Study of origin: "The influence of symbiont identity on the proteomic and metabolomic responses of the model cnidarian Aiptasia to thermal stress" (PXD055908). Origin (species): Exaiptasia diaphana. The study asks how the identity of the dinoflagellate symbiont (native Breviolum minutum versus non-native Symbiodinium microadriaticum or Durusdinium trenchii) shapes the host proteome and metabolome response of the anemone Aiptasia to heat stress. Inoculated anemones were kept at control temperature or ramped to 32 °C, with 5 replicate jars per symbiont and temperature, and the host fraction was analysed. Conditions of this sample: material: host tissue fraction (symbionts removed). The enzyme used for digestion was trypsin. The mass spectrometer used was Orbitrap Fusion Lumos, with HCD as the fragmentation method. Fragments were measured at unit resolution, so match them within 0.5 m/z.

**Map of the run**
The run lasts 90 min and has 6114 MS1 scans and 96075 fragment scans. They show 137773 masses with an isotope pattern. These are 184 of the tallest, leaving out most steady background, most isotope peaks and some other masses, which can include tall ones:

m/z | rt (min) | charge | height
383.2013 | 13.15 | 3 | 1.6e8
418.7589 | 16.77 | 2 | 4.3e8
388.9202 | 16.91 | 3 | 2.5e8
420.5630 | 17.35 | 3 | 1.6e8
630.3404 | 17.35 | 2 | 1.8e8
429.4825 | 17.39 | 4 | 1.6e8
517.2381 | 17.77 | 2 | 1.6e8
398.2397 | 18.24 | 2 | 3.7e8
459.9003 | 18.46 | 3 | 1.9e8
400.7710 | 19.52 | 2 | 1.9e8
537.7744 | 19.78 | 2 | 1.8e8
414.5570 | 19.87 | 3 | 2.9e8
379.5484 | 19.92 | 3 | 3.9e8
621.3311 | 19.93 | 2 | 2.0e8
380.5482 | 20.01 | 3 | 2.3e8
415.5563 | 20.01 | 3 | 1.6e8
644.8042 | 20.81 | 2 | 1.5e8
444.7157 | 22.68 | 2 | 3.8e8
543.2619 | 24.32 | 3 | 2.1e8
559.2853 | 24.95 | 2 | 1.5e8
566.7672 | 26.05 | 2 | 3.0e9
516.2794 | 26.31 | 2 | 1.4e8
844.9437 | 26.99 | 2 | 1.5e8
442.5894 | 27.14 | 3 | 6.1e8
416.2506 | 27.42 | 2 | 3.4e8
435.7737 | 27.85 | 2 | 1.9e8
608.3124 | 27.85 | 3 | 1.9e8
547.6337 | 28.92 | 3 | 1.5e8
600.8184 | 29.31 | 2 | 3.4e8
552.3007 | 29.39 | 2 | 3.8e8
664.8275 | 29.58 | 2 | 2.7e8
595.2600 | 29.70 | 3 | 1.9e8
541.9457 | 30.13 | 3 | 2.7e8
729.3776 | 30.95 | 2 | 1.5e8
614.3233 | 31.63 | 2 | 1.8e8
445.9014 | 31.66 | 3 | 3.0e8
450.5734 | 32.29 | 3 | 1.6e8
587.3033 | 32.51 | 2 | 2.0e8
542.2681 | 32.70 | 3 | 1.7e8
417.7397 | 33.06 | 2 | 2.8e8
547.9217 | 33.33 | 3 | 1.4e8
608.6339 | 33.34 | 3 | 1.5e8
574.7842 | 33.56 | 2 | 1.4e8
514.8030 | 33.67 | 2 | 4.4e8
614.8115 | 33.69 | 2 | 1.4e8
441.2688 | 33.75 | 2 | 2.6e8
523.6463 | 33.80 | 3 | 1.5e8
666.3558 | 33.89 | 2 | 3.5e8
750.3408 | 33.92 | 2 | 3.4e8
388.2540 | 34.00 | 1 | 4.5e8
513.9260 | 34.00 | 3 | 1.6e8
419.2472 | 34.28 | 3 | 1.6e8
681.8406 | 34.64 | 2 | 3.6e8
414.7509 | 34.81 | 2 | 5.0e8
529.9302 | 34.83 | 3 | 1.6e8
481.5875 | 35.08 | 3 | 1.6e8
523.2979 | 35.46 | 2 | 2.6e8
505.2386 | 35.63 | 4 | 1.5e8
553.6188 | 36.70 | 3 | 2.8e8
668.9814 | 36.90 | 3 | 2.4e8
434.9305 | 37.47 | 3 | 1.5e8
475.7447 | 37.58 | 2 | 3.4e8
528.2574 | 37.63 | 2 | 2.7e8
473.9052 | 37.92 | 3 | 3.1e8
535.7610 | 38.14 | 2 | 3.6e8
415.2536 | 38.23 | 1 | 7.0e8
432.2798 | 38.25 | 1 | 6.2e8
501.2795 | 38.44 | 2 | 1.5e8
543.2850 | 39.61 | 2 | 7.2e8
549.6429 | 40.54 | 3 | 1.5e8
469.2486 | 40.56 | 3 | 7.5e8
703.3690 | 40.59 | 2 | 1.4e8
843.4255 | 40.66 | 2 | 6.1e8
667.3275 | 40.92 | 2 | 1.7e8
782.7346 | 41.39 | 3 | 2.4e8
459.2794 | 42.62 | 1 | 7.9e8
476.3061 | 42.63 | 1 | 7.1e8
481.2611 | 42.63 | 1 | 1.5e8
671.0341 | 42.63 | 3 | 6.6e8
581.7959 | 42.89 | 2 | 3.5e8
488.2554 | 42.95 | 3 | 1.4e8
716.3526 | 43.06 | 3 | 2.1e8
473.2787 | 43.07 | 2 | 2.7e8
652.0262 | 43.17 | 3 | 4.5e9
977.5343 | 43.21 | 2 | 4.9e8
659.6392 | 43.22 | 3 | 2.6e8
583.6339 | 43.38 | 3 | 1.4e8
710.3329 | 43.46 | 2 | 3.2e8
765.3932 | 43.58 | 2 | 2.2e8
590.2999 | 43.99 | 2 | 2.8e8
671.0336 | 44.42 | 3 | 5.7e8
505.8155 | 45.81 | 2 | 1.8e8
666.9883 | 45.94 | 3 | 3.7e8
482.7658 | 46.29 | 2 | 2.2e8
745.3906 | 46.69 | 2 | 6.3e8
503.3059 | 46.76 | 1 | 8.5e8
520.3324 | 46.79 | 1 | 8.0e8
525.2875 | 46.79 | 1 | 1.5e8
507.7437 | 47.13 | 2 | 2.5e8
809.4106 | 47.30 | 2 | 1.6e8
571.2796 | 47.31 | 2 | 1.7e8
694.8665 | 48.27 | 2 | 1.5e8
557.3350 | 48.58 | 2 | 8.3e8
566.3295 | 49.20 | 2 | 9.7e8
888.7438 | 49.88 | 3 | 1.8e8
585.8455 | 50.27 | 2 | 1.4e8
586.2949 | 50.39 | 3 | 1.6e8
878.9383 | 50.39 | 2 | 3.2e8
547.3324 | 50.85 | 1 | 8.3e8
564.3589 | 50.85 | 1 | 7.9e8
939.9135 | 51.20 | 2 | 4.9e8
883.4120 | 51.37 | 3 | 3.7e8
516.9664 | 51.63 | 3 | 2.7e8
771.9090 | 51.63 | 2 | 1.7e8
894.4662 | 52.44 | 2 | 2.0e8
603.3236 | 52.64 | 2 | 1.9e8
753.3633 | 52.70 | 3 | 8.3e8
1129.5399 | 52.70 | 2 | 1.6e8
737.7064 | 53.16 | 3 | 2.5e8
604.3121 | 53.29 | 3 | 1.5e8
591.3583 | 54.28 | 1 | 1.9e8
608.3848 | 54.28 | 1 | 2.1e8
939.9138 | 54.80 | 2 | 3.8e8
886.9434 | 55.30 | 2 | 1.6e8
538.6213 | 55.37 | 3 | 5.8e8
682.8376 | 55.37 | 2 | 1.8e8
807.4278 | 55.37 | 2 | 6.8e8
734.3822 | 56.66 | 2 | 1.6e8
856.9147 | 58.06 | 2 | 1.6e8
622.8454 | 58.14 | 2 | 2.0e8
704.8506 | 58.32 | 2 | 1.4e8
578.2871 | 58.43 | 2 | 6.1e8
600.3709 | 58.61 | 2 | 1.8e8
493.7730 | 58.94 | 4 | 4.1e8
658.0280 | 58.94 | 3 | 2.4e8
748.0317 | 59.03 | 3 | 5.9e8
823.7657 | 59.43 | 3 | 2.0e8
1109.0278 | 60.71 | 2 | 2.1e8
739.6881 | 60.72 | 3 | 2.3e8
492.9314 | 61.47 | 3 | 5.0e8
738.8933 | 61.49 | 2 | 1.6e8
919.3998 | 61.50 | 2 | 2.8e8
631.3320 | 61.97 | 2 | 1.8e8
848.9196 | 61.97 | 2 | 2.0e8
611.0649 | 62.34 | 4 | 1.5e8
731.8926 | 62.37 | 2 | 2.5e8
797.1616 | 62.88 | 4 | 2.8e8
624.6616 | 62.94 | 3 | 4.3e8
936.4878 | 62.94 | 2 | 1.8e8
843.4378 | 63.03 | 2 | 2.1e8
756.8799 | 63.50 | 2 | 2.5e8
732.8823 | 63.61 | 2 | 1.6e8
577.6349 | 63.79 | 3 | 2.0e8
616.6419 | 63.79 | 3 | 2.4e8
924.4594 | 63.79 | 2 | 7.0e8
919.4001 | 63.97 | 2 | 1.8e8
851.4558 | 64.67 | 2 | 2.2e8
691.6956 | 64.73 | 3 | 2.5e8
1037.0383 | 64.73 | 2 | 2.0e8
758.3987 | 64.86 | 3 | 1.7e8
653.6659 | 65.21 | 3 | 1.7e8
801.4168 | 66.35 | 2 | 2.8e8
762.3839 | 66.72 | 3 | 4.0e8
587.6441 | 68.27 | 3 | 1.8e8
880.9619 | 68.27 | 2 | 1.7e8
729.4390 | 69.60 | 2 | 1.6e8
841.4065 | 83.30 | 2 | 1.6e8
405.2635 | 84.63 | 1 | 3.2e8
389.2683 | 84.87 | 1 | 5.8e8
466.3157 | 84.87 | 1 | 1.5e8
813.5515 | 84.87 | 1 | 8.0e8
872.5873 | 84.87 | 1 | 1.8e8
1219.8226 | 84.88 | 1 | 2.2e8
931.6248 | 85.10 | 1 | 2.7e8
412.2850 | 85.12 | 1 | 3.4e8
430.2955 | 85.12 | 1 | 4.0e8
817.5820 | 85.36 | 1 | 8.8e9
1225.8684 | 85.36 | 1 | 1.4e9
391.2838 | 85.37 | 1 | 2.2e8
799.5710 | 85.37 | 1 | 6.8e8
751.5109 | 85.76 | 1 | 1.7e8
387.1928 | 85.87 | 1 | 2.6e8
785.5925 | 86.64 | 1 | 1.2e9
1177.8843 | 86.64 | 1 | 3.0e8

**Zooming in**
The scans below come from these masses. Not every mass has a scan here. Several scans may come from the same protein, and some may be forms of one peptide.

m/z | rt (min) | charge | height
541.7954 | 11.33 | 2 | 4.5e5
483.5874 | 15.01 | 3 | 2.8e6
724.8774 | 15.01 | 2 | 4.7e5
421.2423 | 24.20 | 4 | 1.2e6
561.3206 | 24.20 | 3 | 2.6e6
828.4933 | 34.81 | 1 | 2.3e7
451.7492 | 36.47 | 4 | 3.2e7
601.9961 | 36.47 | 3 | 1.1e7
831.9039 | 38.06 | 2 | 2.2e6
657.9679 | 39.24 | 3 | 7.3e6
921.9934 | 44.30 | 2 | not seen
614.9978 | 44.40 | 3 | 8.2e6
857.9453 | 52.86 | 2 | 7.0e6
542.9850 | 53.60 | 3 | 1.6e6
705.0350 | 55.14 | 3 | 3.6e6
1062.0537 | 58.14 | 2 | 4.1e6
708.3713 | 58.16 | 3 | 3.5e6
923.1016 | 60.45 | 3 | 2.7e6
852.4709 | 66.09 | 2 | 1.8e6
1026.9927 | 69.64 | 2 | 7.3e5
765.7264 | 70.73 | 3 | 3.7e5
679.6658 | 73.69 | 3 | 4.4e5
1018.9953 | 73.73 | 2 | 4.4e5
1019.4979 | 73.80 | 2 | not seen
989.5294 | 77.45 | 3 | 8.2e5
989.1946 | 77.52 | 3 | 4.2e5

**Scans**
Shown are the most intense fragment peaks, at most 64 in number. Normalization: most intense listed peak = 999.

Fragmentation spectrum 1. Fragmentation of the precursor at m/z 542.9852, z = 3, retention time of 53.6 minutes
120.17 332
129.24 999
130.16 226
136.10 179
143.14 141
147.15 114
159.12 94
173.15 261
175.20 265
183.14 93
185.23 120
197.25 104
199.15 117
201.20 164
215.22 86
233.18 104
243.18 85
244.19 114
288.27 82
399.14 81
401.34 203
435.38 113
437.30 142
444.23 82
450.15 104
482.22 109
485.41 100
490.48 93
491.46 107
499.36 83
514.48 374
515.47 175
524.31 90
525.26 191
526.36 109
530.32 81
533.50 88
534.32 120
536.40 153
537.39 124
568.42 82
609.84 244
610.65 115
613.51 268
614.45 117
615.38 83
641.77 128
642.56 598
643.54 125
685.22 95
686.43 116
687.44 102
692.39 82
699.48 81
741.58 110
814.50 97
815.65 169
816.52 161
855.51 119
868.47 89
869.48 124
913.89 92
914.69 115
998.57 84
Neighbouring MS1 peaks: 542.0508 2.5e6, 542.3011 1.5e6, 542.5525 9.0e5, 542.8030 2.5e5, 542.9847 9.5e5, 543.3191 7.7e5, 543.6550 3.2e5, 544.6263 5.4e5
What it could be:
- TVDKELEAQVILLR (prob. 99%)
Peak assignments: 173.15: a2+ | 175.20: y1+ | 183.14: b2-H2O+ | 201.20: b2+ | 288.27: y2+ | 401.34: y3+ | 514.48: y4+ | 515.47: y4+ M+1 | 613.51: y5+ | 614.45: y5+ M+1 | 686.43: b6+ | 741.58: y6+ | 868.47: b8-H2O+

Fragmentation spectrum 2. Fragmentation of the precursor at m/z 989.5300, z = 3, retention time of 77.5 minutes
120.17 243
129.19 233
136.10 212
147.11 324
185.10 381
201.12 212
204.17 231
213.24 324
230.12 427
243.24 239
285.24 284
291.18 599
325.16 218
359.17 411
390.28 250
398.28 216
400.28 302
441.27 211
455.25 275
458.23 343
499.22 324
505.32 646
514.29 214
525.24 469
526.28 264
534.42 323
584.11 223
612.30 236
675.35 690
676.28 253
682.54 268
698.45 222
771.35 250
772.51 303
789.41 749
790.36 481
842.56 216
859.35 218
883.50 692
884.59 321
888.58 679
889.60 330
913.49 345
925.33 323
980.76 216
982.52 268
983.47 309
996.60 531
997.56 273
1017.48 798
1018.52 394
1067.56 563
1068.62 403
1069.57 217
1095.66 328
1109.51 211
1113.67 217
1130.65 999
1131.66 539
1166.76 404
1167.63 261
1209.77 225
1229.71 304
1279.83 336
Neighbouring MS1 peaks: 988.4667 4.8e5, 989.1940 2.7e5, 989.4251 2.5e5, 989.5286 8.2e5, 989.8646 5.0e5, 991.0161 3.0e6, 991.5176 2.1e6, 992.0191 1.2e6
What it could be:
- LVPGGLAESTGLLAVNDEVLEVNGIDVSGK picked at isotope +1 (prob. 98%)
Peak assignments: 129.19: y1-H2O+ | 147.11: y1+ | 204.17: y2+ | 213.24: b2+ | 291.18: y3+ | 390.28: y4+ | 505.32: y5+ | 675.35: y7+ | 676.28: y7+ M+1 | 771.35: y8-H2O+ | 789.41: y8+ | 790.36: y8+ M+1 | 888.58: y9+ | 889.60: y9+ M+1 | 982.52: b11+ | 983.47: precursor-H2O+++ | 1017.48: y10+ | 1018.52: y10+ M+1 | 1095.66: b12+ | 1113.67: y11-NH3+ | 1130.65: y11+ | 1131.66: y11+ M+1 | 1229.71: y12+ | 1279.83: b14+ or b26-H2O++

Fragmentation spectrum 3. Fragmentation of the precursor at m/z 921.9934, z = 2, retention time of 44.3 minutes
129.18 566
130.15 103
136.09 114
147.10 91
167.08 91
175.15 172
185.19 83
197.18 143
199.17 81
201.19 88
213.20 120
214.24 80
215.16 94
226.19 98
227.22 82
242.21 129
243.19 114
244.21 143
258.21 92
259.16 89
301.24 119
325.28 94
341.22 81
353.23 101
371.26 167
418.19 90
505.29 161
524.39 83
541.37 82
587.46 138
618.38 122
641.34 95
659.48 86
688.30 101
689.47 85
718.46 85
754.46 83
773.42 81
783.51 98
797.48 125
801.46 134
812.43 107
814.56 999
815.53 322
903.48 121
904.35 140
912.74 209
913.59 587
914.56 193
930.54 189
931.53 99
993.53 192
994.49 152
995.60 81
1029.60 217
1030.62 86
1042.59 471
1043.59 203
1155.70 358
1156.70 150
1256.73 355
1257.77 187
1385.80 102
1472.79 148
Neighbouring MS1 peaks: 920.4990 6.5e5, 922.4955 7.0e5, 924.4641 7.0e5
What it could be:
- KLESETLEVPVISGGER (prob. 99%)
Peak assignments: 175.15: y1+ | 242.21: b2+ | 353.23: b3-H2O+ | 371.26: b3+ | 418.19: y4+ | 505.29: y5+ | 587.46: b5+ | 618.38: y6+ | 688.30: b6+ | 773.42: a7+ | 783.51: b7-H2O+ | 797.48: y8-NH3+ | 801.46: b7+ | 814.56: y8+ | 815.53: y8+ M+1 | 913.59: y9+ | 914.56: y9+ M+1 | 930.54: b8+ | 931.53: b8+ M+1 | 1029.60: b9+ | 1030.62: b9+ M+1 | 1042.59: y10+ | 1043.59: y10+ M+1 | 1155.70: y11+ | 1156.70: y11+ M+1 | 1256.73: y12+ | 1257.77: y12+ M+1 | 1385.80: y13+ | 1472.79: y14+

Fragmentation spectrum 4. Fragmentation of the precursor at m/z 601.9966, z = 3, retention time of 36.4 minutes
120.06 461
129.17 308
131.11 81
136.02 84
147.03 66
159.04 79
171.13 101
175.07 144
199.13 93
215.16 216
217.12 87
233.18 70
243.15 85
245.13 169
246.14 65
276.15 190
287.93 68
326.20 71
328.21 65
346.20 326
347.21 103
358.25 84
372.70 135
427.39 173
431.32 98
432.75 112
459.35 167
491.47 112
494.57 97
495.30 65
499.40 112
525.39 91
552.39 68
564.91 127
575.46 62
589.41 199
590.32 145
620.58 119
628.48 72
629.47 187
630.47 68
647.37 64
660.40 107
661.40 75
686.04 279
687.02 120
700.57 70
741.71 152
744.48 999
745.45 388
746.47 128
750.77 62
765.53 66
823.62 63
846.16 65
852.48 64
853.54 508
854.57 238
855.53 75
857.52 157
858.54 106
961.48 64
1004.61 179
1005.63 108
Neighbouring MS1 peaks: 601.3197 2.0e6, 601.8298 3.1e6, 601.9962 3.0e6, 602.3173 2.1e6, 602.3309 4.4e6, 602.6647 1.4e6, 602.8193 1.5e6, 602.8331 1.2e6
What it could be:
- TGFQIEFKPQEPVKR (prob. 99%)
Peak assignments: 120.06: imm. F | 131.11: a2+ | 159.04: b2+ | 175.07: y1+ | 328.21: y8+++ | 427.39: y7++ | 491.47: y8++ | 499.40: y4+ | 564.91: y9++ | 620.58: y10-H2O++ | 628.48: y5+ | 629.47: y10++ | 686.04: y11++ | 853.54: y7+ | 854.57: y7+ M+1

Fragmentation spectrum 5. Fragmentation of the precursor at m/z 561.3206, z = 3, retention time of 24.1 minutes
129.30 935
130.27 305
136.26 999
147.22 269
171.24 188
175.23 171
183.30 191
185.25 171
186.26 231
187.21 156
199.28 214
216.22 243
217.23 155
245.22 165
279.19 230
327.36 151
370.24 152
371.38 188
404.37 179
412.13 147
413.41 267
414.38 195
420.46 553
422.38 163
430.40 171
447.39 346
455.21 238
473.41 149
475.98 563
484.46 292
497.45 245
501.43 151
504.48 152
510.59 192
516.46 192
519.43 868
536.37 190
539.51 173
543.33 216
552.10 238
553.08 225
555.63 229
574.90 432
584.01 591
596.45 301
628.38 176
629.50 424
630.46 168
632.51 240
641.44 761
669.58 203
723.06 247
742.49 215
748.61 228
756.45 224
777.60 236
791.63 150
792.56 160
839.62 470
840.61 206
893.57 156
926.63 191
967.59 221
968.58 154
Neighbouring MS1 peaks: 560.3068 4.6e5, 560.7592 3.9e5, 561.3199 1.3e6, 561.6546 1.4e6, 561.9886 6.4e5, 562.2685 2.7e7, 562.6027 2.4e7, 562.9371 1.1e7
What it could be:
- KGDEPTKSPILQQLK (prob. 99%)
Peak assignments: 129.30: y1-H2O+ | 147.22: y1+ | 186.26: b2+ | 420.46: y7++ | 422.38: b8++ | 430.40: b4+ | 516.46: y4+ | 555.63: precursor-H2O+++ | 574.90: b11-H2O++ | 584.01: b11++ | 628.38: b6+ | 629.50: y5+ | 630.46: y5+ M+1 | 742.49: y6+ | 756.45: b7+ | 777.60: y14++ | 839.62: y7+ | 840.61: y7+ M+1 | 926.63: y8+

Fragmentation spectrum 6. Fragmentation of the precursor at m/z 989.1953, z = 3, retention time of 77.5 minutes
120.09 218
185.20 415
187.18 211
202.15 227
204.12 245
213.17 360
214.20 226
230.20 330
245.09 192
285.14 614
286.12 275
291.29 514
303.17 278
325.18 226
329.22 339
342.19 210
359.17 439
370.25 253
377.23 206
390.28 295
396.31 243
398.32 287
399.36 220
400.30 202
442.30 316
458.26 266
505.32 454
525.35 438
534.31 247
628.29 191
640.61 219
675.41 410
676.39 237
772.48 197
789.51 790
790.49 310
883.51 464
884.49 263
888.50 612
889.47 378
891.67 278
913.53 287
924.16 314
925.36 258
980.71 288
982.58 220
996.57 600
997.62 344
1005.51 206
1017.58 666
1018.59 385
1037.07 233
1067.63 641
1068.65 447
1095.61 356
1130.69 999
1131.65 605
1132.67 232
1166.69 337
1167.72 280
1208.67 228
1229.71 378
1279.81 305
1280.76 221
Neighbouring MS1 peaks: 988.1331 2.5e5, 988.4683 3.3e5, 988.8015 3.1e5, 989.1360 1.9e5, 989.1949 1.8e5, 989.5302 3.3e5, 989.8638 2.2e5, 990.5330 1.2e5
What it could be:
- LVPGGLAESTGLLAVNDEVLEVNGIDVSGK (prob. 99%)
Peak assignments: 185.20: a2+ | 187.18: y2-NH3+ | 204.12: y2+ | 213.17: b2+ | 291.29: y3+ | 390.28: y4+ | 396.31: a5+ | 505.32: y5+ | 640.61: b14++ | 675.41: y7+ | 676.39: y7+ M+1 | 772.48: y8-NH3+ | 789.51: y8+ | 790.49: y8+ M+1 | 888.50: y9+ | 889.47: y9+ M+1 | 982.58: b11+ | 1017.58: y10+ | 1018.59: y10+ M+1 | 1095.61: b12+ | 1130.69: y11+ | 1131.65: y11+ M+1 | 1208.67: b13+ | 1229.71: y12+ | 1279.81: b14+ | 1280.76: b14+ M+1

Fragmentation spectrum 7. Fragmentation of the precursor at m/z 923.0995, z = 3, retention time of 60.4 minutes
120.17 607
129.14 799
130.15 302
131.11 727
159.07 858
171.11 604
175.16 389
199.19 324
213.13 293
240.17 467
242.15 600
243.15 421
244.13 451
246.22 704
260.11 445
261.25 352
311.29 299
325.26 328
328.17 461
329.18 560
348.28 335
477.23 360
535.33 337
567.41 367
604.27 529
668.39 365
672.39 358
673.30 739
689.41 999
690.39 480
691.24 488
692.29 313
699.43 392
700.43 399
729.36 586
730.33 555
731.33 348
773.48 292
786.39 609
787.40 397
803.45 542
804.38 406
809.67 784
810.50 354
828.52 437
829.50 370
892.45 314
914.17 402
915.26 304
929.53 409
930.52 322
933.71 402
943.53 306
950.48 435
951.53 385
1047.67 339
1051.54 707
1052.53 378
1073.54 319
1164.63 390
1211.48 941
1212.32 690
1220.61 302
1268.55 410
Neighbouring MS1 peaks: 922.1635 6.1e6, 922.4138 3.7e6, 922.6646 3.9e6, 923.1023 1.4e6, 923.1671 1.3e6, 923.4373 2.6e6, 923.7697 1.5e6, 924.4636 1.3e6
What it could be:
- SATSPDDFESIPVKELTFNPDESNK (prob. 99%)
Peak assignments: 120.17: imm. F | 129.14: y1-H2O+ | 131.11: a2+ | 159.07: b2+ | 260.11: b3+ | 261.25: y2+ | 348.28: y3+ | 477.23: y4+ | 689.41: y6+ | 690.39: y6+ M+1 | 803.45: y7+ | 809.67: y14++ | 950.48: y8+ or b9+ | 1047.67: y18++ | 1051.54: y9+ | 1052.53: y9+ M+1 | 1164.63: y10+ | 1211.48: y21++

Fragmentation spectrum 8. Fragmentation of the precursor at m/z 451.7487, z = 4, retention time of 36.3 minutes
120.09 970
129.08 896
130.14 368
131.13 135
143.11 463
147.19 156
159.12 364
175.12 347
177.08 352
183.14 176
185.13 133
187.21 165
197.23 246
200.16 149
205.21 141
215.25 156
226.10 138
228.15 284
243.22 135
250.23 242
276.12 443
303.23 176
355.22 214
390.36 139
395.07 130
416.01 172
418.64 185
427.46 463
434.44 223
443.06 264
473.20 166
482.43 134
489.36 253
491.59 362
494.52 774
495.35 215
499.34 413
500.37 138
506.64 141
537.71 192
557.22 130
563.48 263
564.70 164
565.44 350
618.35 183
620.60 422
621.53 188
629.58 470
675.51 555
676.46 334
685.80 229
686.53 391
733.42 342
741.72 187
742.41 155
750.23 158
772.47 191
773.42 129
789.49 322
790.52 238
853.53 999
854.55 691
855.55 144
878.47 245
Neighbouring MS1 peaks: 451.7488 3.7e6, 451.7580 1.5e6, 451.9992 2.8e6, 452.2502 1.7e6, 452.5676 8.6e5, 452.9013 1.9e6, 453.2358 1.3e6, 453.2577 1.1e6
Same neutral mass as scan 4, in a different charge state and at about the same time. Recurring here: scan 4's b2+, y1+, y4+, y7+, y7++, y8++ and y10++.
What it could be:
- TGFQIEFKPQEPVKR (prob. 99%)
Peak assignments: 120.09: imm. F | 159.12: b2+ | 175.12: y1+ | 250.23: y4++ | 303.23: y2+ | 427.46: y7++ | 482.43: y8-H2O++ or y4-NH3+ | 491.59: y8++ | 499.34: y4+ | 500.37: y4+ M+1 | 629.58: y10++ | 742.41: b13-H2O++ | 750.23: y12++ | 853.53: y7+ | 854.55: y7+ M+1

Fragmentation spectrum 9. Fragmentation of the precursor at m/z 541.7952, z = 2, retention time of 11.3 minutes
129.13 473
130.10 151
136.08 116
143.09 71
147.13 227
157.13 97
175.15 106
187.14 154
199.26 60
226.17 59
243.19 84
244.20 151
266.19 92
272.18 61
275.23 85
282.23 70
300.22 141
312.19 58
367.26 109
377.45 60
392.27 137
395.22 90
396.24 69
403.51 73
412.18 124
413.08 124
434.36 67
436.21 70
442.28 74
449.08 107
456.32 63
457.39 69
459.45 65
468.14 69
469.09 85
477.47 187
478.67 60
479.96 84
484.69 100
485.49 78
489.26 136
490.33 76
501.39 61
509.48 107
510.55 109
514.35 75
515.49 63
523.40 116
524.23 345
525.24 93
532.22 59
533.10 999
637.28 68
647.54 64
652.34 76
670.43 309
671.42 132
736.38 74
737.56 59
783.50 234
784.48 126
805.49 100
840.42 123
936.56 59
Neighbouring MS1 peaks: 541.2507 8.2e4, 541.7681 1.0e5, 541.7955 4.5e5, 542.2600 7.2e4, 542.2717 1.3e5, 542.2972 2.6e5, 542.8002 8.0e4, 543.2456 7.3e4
What it could be:
- EGLIEEHKK (prob. 99%)
Peak assignments: 129.13: y1-H2O+ | 147.13: y1+ | 187.14: b2+ | 272.18: a3+ | 275.23: y2+ | 282.23: b3-H2O+ | 300.22: b3+ | 392.27: y6++ | 395.22: b4-H2O+ or y3-NH3+ | 412.18: y3+ | 449.08: y7++ | 477.47: y8++ | 514.35: a5+ | 523.40: y4-H2O+ | 524.23: b5-H2O+ | 525.24: b5-H2O+ M+1 | 533.10: precursor-H2O++ | 652.34: y5-H2O+ | 670.43: y5+ | 671.42: b6+ | 783.50: y6+ | 784.48: y6+ M+1

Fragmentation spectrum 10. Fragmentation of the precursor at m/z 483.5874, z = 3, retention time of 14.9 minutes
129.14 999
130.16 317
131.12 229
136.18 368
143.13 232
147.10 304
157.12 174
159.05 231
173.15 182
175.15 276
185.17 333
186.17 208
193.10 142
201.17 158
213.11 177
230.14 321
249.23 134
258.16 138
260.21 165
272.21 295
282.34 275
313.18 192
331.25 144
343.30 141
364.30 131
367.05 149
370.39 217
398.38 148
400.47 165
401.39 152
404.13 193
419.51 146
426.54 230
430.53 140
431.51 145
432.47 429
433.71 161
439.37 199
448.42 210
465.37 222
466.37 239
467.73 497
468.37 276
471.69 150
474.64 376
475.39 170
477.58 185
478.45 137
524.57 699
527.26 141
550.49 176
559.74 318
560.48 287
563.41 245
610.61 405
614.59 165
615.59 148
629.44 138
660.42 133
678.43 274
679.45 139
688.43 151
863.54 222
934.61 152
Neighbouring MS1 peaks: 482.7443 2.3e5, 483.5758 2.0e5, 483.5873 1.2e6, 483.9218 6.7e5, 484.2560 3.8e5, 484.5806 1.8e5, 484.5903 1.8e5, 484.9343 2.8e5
What it could be:
- DNTALAGKDYKPR (prob. 99%)
Peak assignments: 136.18: imm. Y | 157.12: y1-H2O+ | 175.15: y1+ | 213.11: b2-NH3+ | 230.14: b2+ | 272.21: y2+ | 282.34: y4++ | 313.18: b3-H2O+ or b7-H2O++ | 331.25: b3+ | 404.13: y6++ | 432.47: y7++ | 467.73: y8++ | 524.57: y9++ | 559.74: y10++ | 563.41: y4+ | 610.61: y11++ | 660.42: y5-H2O+ | 678.43: y5+ | 679.45: y5+ M+1 | 863.54: y7+ | 934.61: y8+

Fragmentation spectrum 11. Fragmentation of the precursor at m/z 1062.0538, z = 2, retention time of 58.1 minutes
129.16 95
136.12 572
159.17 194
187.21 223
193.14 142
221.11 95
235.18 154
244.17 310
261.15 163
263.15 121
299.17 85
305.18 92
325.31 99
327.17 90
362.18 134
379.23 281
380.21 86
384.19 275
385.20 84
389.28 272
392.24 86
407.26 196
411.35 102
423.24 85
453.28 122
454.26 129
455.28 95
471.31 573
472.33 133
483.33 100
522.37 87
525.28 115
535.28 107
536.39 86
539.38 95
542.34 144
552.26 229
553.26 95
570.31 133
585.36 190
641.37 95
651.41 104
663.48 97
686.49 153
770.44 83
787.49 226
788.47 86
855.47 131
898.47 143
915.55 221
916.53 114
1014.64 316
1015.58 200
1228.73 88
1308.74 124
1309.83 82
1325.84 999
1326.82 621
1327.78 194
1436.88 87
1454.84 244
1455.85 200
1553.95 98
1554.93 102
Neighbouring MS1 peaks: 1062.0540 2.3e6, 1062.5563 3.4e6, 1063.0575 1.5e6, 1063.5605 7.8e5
What it could be:
- SVGYYVEPTIVQTTNPLNK (prob. 99%)
Peak assignments: 129.16: y1-H2O+ | 136.12: imm. Y | 159.17: a2+ | 187.21: b2+ | 244.17: b3+ | 261.15: y2+ | 379.23: a4+ | 389.28: b4-H2O+ | 407.26: b4+ | 453.28: y4-H2O+ | 454.26: y4-NH3+ | 471.31: y4+ | 472.33: y4+ M+1 | 542.34: a5+ | 552.26: b5-H2O+ | 553.26: b5-H2O+ M+1 | 570.31: b5+ | 585.36: y5+ | 641.37: a6+ | 651.41: b6-H2O+ | 663.48: y12++ | 686.49: y6+ | 770.44: a7+ or y7-NH3+ | 787.49: y7+ | 788.47: y7+ M+1 | 898.47: y8-NH3+ | 915.55: y8+ | 916.53: y8+ M+1 | 1014.64: y9+ | 1015.58: y9+ M+1 | 1228.73: y11+ | 1308.74: y12-NH3+ or a12+ | 1325.84: y12+ | 1326.82: y12+ M+1 | 1454.84: y13+ | 1455.85: y13+ M+1 | 1553.95: y14+ | 1554.93: y14+ M+1

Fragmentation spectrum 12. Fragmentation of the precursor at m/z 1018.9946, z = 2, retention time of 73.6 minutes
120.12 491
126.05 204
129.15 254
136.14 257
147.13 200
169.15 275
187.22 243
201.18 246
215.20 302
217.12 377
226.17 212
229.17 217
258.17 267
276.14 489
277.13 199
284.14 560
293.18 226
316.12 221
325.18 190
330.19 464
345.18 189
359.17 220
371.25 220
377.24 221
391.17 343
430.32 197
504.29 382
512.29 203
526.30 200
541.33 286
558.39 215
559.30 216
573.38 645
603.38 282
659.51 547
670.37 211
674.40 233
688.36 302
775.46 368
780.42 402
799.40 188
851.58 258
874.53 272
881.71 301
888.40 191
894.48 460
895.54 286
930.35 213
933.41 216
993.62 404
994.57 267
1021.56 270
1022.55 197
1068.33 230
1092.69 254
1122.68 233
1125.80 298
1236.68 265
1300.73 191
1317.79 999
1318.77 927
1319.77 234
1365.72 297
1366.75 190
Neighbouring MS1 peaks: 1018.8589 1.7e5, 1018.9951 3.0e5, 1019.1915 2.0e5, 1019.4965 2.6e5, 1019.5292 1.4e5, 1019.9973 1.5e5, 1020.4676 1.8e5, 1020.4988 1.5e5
What it could be:
- MGSPADIENTFVTAVIDEK (prob. 99%)
Peak assignments: 120.12: imm. F | 129.15: y1-H2O+ | 147.13: y1+ | 258.17: b3-H2O+ or y2-H2O+ | 276.14: y2+ or b3+ | 345.18: a4+ | 391.17: y3+ | 504.29: y4+ | 541.33: b6-H2O+ | 559.30: b6+ | 603.38: y5+ | 674.40: y6+ | 775.46: y7+ | 874.53: y8+ | 881.71: y16++ | 1021.56: y9+ | 1022.55: y9+ M+1 | 1122.68: y10+ | 1236.68: y11+ | 1365.72: y12+ | 1366.75: y12+ M+1

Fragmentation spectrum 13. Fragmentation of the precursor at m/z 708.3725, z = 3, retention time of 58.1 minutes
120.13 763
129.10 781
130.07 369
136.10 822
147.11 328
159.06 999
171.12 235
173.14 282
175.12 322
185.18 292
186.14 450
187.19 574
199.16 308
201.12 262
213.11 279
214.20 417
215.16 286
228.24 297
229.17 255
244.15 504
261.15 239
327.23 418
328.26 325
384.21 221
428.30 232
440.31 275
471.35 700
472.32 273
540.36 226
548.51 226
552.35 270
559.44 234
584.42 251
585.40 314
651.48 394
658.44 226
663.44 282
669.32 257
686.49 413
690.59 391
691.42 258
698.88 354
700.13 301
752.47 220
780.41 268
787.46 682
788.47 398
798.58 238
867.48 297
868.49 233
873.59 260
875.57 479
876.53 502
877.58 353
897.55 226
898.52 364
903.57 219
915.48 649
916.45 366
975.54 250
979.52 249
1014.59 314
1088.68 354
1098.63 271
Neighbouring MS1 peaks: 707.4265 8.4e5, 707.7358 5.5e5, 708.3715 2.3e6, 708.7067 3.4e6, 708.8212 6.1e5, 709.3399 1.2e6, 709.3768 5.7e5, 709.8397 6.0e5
Same neutral mass as scan 11, in a different charge state and at about the same time. Recurring here: that scan's y2+, y4+, y5+, y6+, y7+, y8+, y9+ and y12++.
What it could be:
- SVGYYVEPTIVQTTNPLNK (prob. 99%)
Peak assignments: 129.10: y1-H2O+ | 136.10: imm. Y | 147.11: y1+ | 159.06: a2+ | 187.19: b2+ | 244.15: b3+ | 261.15: y2+ | 471.35: y4+ | 472.32: y4+ M+1 | 552.35: b5-H2O+ | 585.40: y5+ | 663.44: y12++ | 669.32: b6+ | 686.49: y6+ | 780.41: b7-H2O+ | 787.46: y7+ | 788.47: y7+ M+1 | 867.48: a8+ | 875.57: b16++ | 897.55: y8-H2O+ | 915.48: y8+ | 916.45: y8+ M+1 | 1014.59: y9+

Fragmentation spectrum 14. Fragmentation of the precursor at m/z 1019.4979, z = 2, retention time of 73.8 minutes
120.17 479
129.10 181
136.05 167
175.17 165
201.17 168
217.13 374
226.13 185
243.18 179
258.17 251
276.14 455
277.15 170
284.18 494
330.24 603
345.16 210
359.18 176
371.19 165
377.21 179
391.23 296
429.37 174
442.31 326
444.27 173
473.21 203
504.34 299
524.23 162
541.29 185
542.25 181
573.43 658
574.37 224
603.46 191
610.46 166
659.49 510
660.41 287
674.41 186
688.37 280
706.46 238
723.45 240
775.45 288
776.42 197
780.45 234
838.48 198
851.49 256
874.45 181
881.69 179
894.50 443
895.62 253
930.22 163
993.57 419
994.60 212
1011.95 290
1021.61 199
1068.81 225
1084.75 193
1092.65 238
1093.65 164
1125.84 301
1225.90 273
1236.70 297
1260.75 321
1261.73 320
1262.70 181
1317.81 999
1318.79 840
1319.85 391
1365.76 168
What it could be:
- MGSPADIENTFVTAVIDEK picked at isotope +1 (prob. 99%)
Peak assignments: 120.17: imm. F | 129.10: y1-H2O+ | 258.17: b3-H2O+ or y2-H2O+ | 276.14: b3+ or y2+ | 345.16: a4+ | 391.23: y3+ | 444.27: b5+ | 504.34: y4+ | 541.29: b6-H2O+ | 603.46: y5+ | 674.41: y6+ | 775.45: y7+ | 874.45: y8+ | 881.69: y16++ | 1021.61: y9+ | 1236.70: y11+ | 1365.76: y12+

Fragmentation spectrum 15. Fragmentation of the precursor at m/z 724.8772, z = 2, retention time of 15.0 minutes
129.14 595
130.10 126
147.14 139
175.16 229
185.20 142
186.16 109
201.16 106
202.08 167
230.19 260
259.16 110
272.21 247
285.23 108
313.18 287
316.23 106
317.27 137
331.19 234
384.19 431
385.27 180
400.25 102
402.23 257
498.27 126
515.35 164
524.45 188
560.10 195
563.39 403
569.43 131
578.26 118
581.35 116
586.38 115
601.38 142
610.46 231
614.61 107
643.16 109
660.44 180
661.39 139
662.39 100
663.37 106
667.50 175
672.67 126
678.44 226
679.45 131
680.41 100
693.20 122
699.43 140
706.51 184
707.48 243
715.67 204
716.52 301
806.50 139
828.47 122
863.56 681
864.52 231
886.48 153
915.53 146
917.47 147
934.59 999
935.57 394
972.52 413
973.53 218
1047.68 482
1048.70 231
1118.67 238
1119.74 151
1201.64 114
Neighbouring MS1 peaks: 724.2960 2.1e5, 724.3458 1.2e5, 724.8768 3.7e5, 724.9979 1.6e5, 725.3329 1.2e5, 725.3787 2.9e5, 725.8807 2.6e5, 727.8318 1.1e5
The same neutral mass as scan 10, in a different charge state and at about the same time. Shared peaks include scan 10's y2+, y4+, y5+, y7+, y8+, y9++, y10++ and y11++.
What it could be:
- DNTALAGKDYKPR (prob. 99%)
Peak assignments: 175.16: y1+ | 202.08: a2+ | 230.19: b2+ | 272.21: y2+ | 313.18: b3-H2O+ | 331.19: b3+ | 384.19: b4-H2O+ | 400.25: y3+ | 402.23: b4+ | 498.27: b5-NH3+ | 515.35: b5+ | 524.45: y9++ | 560.10: y10++ | 563.39: y4+ | 586.38: b6+ | 610.46: y11++ | 660.44: y5-H2O+ | 667.50: y12++ | 678.44: y5+ | 679.45: y5+ M+1 | 806.50: y6+ | 863.56: y7+ | 864.52: y7+ M+1 | 886.48: b9+ | 934.59: y8+ | 935.57: y8+ M+1 | 1047.68: y9+ | 1048.70: y9+ M+1 | 1118.67: y10+ | 1119.74: y10+ M+1

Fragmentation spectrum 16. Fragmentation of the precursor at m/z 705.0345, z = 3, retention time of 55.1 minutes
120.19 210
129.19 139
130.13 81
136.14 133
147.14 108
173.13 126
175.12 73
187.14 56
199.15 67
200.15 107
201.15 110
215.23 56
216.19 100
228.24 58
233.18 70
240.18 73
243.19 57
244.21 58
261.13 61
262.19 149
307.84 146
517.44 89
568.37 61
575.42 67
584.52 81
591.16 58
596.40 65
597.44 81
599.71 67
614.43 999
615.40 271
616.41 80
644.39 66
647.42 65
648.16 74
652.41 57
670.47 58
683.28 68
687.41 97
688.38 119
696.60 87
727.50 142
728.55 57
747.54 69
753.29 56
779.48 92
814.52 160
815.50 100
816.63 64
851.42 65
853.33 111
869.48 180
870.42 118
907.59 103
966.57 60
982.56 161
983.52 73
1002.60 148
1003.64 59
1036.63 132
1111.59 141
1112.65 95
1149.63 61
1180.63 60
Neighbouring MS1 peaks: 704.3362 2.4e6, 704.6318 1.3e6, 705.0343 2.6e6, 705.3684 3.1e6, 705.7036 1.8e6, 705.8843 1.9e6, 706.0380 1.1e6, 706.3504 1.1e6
What it could be:
- LFAVHDADLESTSLPTQIR (prob. 99%)
Peak assignments: 120.19: imm. F | 175.12: y1+ | 216.19: b4++ | 233.18: a2+ | 243.19: b2-H2O+ | 261.13: b2+ | 307.84: y5++ | 517.44: y4+ | 568.37: b5+ | 596.40: y5-H2O+ | 597.44: y5-NH3+ | 614.43: y5+ | 615.40: y5+ M+1 | 683.28: b6+ | 727.50: y6+ | 728.55: y6+ M+1 | 814.52: y7+ | 815.50: y7+ M+1 | 851.42: b8-H2O+ | 869.48: b8+ | 870.42: b8+ M+1 | 982.56: b9+ | 983.52: b9+ M+1 | 1002.60: y9+ | 1003.64: y9+ M+1 | 1111.59: b10+ | 1112.65: b10+ M+1 | 1180.63: b11-H2O+

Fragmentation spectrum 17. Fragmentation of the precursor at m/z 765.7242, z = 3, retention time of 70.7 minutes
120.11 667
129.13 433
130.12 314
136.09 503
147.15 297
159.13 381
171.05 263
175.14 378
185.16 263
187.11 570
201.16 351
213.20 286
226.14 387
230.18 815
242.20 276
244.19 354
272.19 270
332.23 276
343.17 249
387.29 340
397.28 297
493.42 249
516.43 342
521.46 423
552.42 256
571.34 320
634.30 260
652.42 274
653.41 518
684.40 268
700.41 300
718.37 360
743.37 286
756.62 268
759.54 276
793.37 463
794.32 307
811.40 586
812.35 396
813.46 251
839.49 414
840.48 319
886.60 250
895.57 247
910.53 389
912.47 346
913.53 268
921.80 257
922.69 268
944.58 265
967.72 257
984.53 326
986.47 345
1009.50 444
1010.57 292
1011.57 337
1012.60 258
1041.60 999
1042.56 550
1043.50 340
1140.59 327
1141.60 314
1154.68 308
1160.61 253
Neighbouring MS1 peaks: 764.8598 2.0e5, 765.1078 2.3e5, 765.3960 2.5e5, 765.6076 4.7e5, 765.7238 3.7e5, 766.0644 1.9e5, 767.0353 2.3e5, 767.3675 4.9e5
What it could be:
- FKSLYGDRENDWNVDLVPK (prob. 75%)
Peak assignments: 120.11: imm. F | 129.13: y1-H2O+ | 136.09: imm. Y | 147.15: y1+ | 159.13: imm. W | 226.14: y2-H2O+ | 244.19: y2+ | 343.17: y3+ | 571.34: y5+ | 652.42: y6-H2O+ | 743.37: y12++ | 756.62: b12++ | 811.40: b7+ | 812.35: b7+ M+1 | 910.53: y15++

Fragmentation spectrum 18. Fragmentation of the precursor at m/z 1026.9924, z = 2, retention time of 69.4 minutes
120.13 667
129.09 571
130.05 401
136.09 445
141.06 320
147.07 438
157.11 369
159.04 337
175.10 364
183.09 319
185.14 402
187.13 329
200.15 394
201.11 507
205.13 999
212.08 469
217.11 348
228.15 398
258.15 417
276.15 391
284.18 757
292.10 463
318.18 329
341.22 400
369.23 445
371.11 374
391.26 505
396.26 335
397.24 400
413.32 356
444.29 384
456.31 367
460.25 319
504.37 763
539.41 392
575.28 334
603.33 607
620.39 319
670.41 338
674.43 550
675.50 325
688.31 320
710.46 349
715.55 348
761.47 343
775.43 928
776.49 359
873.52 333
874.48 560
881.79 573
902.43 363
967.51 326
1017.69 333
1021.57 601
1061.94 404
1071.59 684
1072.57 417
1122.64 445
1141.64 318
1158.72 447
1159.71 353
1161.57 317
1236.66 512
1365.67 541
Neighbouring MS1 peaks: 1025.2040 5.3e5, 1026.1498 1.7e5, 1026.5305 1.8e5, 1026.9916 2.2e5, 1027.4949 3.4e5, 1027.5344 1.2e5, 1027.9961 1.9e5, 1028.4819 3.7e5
Relative to scan 12, the neutral mass is about 16.00 Da heavier. Recurring here: that scan's y5+, y6+, y7+, y8+, y9+, y10+, y11+ and y12+. Shifted by that mass: scan 12's b6+ to 575.28.
What it could be:
- M[Oxidation]GSPADIENTFVTAVIDEK (prob. 99%)
Peak assignments: 120.13: imm. F | 129.09: y1-H2O+ | 147.07: y1+ | 205.13: b2+ | 276.15: y2+ | 292.10: b3+ | 371.11: b4-H2O+ | 391.26: y3+ | 460.25: b5+ | 504.37: y4+ | 575.28: b6+ | 603.33: y5+ | 674.43: y6+ | 688.31: b7+ | 775.43: y7+ | 776.49: y7+ M+1 | 874.48: y8+ | 1021.57: y9+ | 1122.64: y10+ | 1236.66: y11+ | 1365.67: y12+

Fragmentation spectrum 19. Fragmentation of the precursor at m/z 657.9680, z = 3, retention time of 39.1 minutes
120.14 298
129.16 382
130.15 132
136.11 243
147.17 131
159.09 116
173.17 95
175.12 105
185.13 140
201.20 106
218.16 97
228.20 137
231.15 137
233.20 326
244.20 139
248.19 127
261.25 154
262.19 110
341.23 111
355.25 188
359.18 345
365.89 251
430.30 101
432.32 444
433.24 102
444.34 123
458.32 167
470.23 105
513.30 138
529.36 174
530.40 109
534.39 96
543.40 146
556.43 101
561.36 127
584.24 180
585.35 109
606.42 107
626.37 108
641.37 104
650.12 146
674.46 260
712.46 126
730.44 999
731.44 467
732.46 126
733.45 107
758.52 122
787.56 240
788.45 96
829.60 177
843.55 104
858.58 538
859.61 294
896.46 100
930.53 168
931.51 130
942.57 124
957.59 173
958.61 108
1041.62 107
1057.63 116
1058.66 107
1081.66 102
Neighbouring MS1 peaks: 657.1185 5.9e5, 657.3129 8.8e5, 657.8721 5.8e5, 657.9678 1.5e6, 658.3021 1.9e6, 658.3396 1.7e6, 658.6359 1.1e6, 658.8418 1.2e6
What it could be:
- IFTGDC[Carbamidomethyl]GYQSIPYDHAK (prob. 99%)
Peak assignments: 120.14: imm. F | 129.16: y1-H2O+ | 136.11: imm. Y | 147.17: y1+ | 218.16: y2+ | 233.20: a2+ | 261.25: b2+ | 355.25: y3+ | 365.89: y6++ | 470.23: y4+ | 534.39: b5+ | 556.43: b10-H2O++ | 712.46: y6-H2O+ | 730.44: y6+ | 731.44: y6+ M+1 | 843.55: y7+ | 930.53: y8+

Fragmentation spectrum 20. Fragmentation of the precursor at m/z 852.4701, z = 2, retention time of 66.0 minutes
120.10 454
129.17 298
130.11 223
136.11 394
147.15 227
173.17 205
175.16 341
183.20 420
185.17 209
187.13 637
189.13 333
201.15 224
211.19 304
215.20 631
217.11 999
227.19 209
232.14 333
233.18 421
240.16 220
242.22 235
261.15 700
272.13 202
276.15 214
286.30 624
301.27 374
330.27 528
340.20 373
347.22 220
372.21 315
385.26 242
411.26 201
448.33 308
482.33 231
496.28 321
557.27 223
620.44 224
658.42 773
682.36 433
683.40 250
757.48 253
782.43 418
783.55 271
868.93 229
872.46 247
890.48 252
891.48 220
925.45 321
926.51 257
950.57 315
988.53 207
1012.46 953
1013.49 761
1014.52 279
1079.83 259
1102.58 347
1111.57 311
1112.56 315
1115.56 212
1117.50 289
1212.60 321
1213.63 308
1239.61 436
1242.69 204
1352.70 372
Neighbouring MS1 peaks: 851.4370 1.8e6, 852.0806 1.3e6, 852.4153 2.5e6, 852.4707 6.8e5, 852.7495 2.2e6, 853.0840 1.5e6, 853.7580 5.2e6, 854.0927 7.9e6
What it could be:
- LFIFNSSLPIAEAPGK (prob. 80%)
Peak assignments: 120.10: imm. F | 129.17: y1-H2O+ | 147.15: y1+ | 233.18: a2+ | 261.15: b2+ | 301.27: y3+ | 372.21: y4+ | 448.33: y9++ | 782.43: y8+ | 783.55: y8+ M+1 | 1115.56: b10-NH3+

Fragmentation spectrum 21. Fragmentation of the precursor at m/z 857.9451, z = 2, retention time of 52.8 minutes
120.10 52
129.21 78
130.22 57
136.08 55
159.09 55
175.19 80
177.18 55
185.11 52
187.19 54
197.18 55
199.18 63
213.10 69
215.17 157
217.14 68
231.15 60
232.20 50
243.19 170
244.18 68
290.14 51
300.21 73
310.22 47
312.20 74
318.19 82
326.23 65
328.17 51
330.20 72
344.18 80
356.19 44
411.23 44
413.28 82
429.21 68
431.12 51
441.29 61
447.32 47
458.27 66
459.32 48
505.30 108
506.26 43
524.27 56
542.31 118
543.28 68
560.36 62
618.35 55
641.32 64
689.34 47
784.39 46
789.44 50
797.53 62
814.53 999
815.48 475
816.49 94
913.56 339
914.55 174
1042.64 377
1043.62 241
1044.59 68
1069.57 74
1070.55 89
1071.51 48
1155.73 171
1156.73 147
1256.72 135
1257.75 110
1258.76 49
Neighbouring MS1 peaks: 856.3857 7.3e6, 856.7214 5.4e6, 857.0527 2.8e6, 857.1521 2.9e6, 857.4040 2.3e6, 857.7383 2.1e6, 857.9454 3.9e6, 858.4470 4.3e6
Compared with scan 3, this peptide measures about 128.10 Da lighter. The peaks in common include scan 3's y1+, y5+, y6+, y8+, y9+, y10+, y11+ and y12+. Moved by the same mass: that scan's b3+ to 243.19 (b2+ here), b6+ to 560.36 (b5+ here).
What it could be:
- LESETLEVPVISGGER (prob. 99%)
Peak assignments: 175.19: y1+ | 215.17: a2+ | 243.19: b2+ | 312.20: b3-H2O+ | 330.20: b3+ | 344.18: y3-NH3+ | 441.29: b4-H2O+ | 505.30: y5+ | 506.26: y5+ M+1 | 542.31: b5-H2O+ | 560.36: b5+ | 618.35: y6+ | 784.39: b7-H2O+ | 797.53: y8-NH3+ | 814.53: y8+ | 815.48: y8+ M+1 | 913.56: y9+ | 914.55: y9+ M+1 | 1042.64: y10+ | 1043.62: y10+ M+1 | 1155.73: y11+ | 1156.73: y11+ M+1 | 1256.72: y12+ | 1257.75: y12+ M+1

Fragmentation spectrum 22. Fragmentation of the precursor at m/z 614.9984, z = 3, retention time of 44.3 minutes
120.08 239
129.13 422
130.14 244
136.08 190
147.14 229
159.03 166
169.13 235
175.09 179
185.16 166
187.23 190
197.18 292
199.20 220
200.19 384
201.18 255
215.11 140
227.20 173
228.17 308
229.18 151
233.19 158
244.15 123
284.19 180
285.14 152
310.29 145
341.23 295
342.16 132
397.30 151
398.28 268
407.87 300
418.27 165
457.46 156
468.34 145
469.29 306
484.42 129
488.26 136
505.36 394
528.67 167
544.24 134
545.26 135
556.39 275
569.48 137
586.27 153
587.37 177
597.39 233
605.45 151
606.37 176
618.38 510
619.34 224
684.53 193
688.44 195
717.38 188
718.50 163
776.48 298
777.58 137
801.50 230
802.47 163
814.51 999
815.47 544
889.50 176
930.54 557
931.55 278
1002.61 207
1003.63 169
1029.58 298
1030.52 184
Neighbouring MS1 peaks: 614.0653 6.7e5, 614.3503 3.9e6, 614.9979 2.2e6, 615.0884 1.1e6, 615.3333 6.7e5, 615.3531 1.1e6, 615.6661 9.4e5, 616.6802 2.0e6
Same neutral mass as scan 3, in a different charge state and at about the same time. Recurring here: that scan's b6+, b8+, b9+, y1+, y4+, y5+, y6+ and y8+.
What it could be:
- KLESETLEVPVISGGER (prob. 99%)
Peak assignments: 175.09: y1+ | 407.87: y8++ | 418.27: y4+ | 488.26: y5-NH3+ | 505.36: y5+ | 587.37: b5+ | 618.38: y6+ | 619.34: y6+ M+1 | 688.44: b6+ | 717.38: y7+ | 801.50: b7+ or y15++ | 814.51: y8+ | 815.47: y8+ M+1 | 930.54: b8+ | 931.55: b8+ M+1 | 1029.58: b9+ | 1030.52: b9+ M+1

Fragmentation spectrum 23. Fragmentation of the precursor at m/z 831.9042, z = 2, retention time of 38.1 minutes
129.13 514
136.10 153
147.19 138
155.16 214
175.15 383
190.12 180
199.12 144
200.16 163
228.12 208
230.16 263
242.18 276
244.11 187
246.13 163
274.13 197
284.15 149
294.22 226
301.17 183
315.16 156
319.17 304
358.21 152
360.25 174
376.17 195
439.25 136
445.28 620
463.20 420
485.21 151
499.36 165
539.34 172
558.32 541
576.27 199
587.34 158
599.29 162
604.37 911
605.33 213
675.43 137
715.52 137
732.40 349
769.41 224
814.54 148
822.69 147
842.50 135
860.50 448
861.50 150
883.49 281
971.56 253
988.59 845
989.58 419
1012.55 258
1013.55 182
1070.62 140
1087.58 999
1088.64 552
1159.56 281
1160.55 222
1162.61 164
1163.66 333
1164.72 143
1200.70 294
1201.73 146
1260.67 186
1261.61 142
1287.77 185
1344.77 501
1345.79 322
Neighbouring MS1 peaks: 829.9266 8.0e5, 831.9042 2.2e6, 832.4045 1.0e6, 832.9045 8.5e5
What it could be:
- [Carbamidomethyl]-C[Carbamidomethyl]TGSIVQQQPFGGAR (prob. 75%)
Peak assignments: 175.15: y1+ | 190.12: a1+ | 228.12: y2-H2O+ | 246.13: y2+ | 301.17: b2-H2O+ | 319.17: b2+ | 358.21: b3-H2O+ | 360.25: y4+ | 376.17: b3+ | 445.28: b4-H2O+ | 463.20: b4+ | 558.32: b5-H2O+ | 576.27: b5+ | 587.34: y6-NH3+ | 604.37: y6+ | 605.33: y6+ M+1 | 675.43: b6+ | 732.40: y7+ | 842.50: y8-H2O+ | 860.50: y8+ | 861.50: y8+ M+1 | 971.56: y9-NH3+ | 988.59: y9+ | 989.58: y9+ M+1 | 1070.62: y10-NH3+ | 1087.58: y10+ | 1088.64: y10+ M+1 | 1200.70: y11+ | 1201.73: y11+ M+1 | 1287.77: y12+ | 1344.77: y13+ | 1345.79: y13+ M+1

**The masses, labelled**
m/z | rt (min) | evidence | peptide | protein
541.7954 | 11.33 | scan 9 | EGLIEEHKK | Multifunctional fusion protein (A0A913YAU2)
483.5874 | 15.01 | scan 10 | DNTALAGKDYKPR | Calx-beta domain-containing protein (A0A913YH66)
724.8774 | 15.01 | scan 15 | DNTALAGKDYKPR | Calx-beta domain-containing protein (A0A913YH66)
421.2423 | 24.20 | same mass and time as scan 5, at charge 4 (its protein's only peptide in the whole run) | KGDEPTKSPILQQLK | Peptidase S1 domain-containing protein (A0A913YSD5) (rests on one peptide)
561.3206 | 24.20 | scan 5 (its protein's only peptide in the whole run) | KGDEPTKSPILQQLK | Peptidase S1 domain-containing protein (A0A913YSD5) (rests on one peptide)
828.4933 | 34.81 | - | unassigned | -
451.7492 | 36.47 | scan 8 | TGFQIEFKPQEPVKR | Calx-beta domain-containing protein (A0A913YH66)
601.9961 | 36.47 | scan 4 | TGFQIEFKPQEPVKR | Calx-beta domain-containing protein (A0A913YH66)
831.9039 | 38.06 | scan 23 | [Carbamidomethyl]-C[Carbamidomethyl]TGSIVQQQPFGGAR (uncertain) | Multifunctional fusion protein (A0A913YAU2), if the peptide is right
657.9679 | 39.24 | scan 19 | IFTGDC[Carbamidomethyl]GYQSIPYDHAK | Multifunctional fusion protein (A0A913YAU2)
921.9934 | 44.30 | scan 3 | KLESETLEVPVISGGER | Multifunctional fusion protein (A0A913YAU2)
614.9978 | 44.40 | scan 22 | KLESETLEVPVISGGER | Multifunctional fusion protein (A0A913YAU2)
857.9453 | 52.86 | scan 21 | LESETLEVPVISGGER | Multifunctional fusion protein (A0A913YAU2)
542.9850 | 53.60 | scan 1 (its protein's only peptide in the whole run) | TVDKELEAQVILLR | AH domain-containing protein (A0A913XGU5) (rests on one peptide)
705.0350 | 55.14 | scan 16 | LFAVHDADLESTSLPTQIR | Protein transport protein Sec24C-like (A0A913YJW9)
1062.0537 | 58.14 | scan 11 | SVGYYVEPTIVQTTNPLNK | Multifunctional fusion protein (A0A913YAU2)
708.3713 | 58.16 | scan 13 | SVGYYVEPTIVQTTNPLNK | Multifunctional fusion protein (A0A913YAU2)
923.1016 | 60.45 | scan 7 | SATSPDDFESIPVKELTFNPDESNK | Calx-beta domain-containing protein (A0A913YH66)
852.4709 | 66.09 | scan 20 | LFIFNSSLPIAEAPGK (uncertain) | Protein transport protein Sec24C-like (A0A913YJW9), if the peptide is right
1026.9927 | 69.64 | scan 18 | M[Oxidation]GSPADIENTFVTAVIDEK | Multifunctional fusion protein (A0A913YAU2)
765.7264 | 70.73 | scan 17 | FKSLYGDRENDWNVDLVPK (uncertain) | -
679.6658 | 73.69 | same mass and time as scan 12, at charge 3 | MGSPADIENTFVTAVIDEK | Multifunctional fusion protein (A0A913YAU2)
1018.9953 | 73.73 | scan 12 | MGSPADIENTFVTAVIDEK | Multifunctional fusion protein (A0A913YAU2)
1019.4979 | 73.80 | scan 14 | MGSPADIENTFVTAVIDEK picked at isotope +1 | Multifunctional fusion protein (A0A913YAU2)
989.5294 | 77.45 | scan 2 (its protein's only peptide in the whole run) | LVPGGLAESTGLLAVNDEVLEVNGIDVSGK picked at isotope +1 | Uncharacterized protein (A0A913WU33) (rests on one peptide)
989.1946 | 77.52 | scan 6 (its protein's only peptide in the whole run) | LVPGGLAESTGLLAVNDEVLEVNGIDVSGK | Uncharacterized protein (A0A913WU33) (rests on one peptide)

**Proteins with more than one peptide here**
- Scans 3, 9, 11, 12, 13, 14, 18, 19, 21 and 22: 6 peptides of Multifunctional fusion protein (A0A913YAU2). These scans cover residues 46-79, 357-365, 368-386 and 415-433 of its 554 residues. Scan 23 may belong here too.
- Scans 4, 7, 8, 10 and 15: 3 peptides of Calx-beta domain-containing protein (A0A913YH66). These scans cover residues 429-453 and 655-682 of its 1073 residues.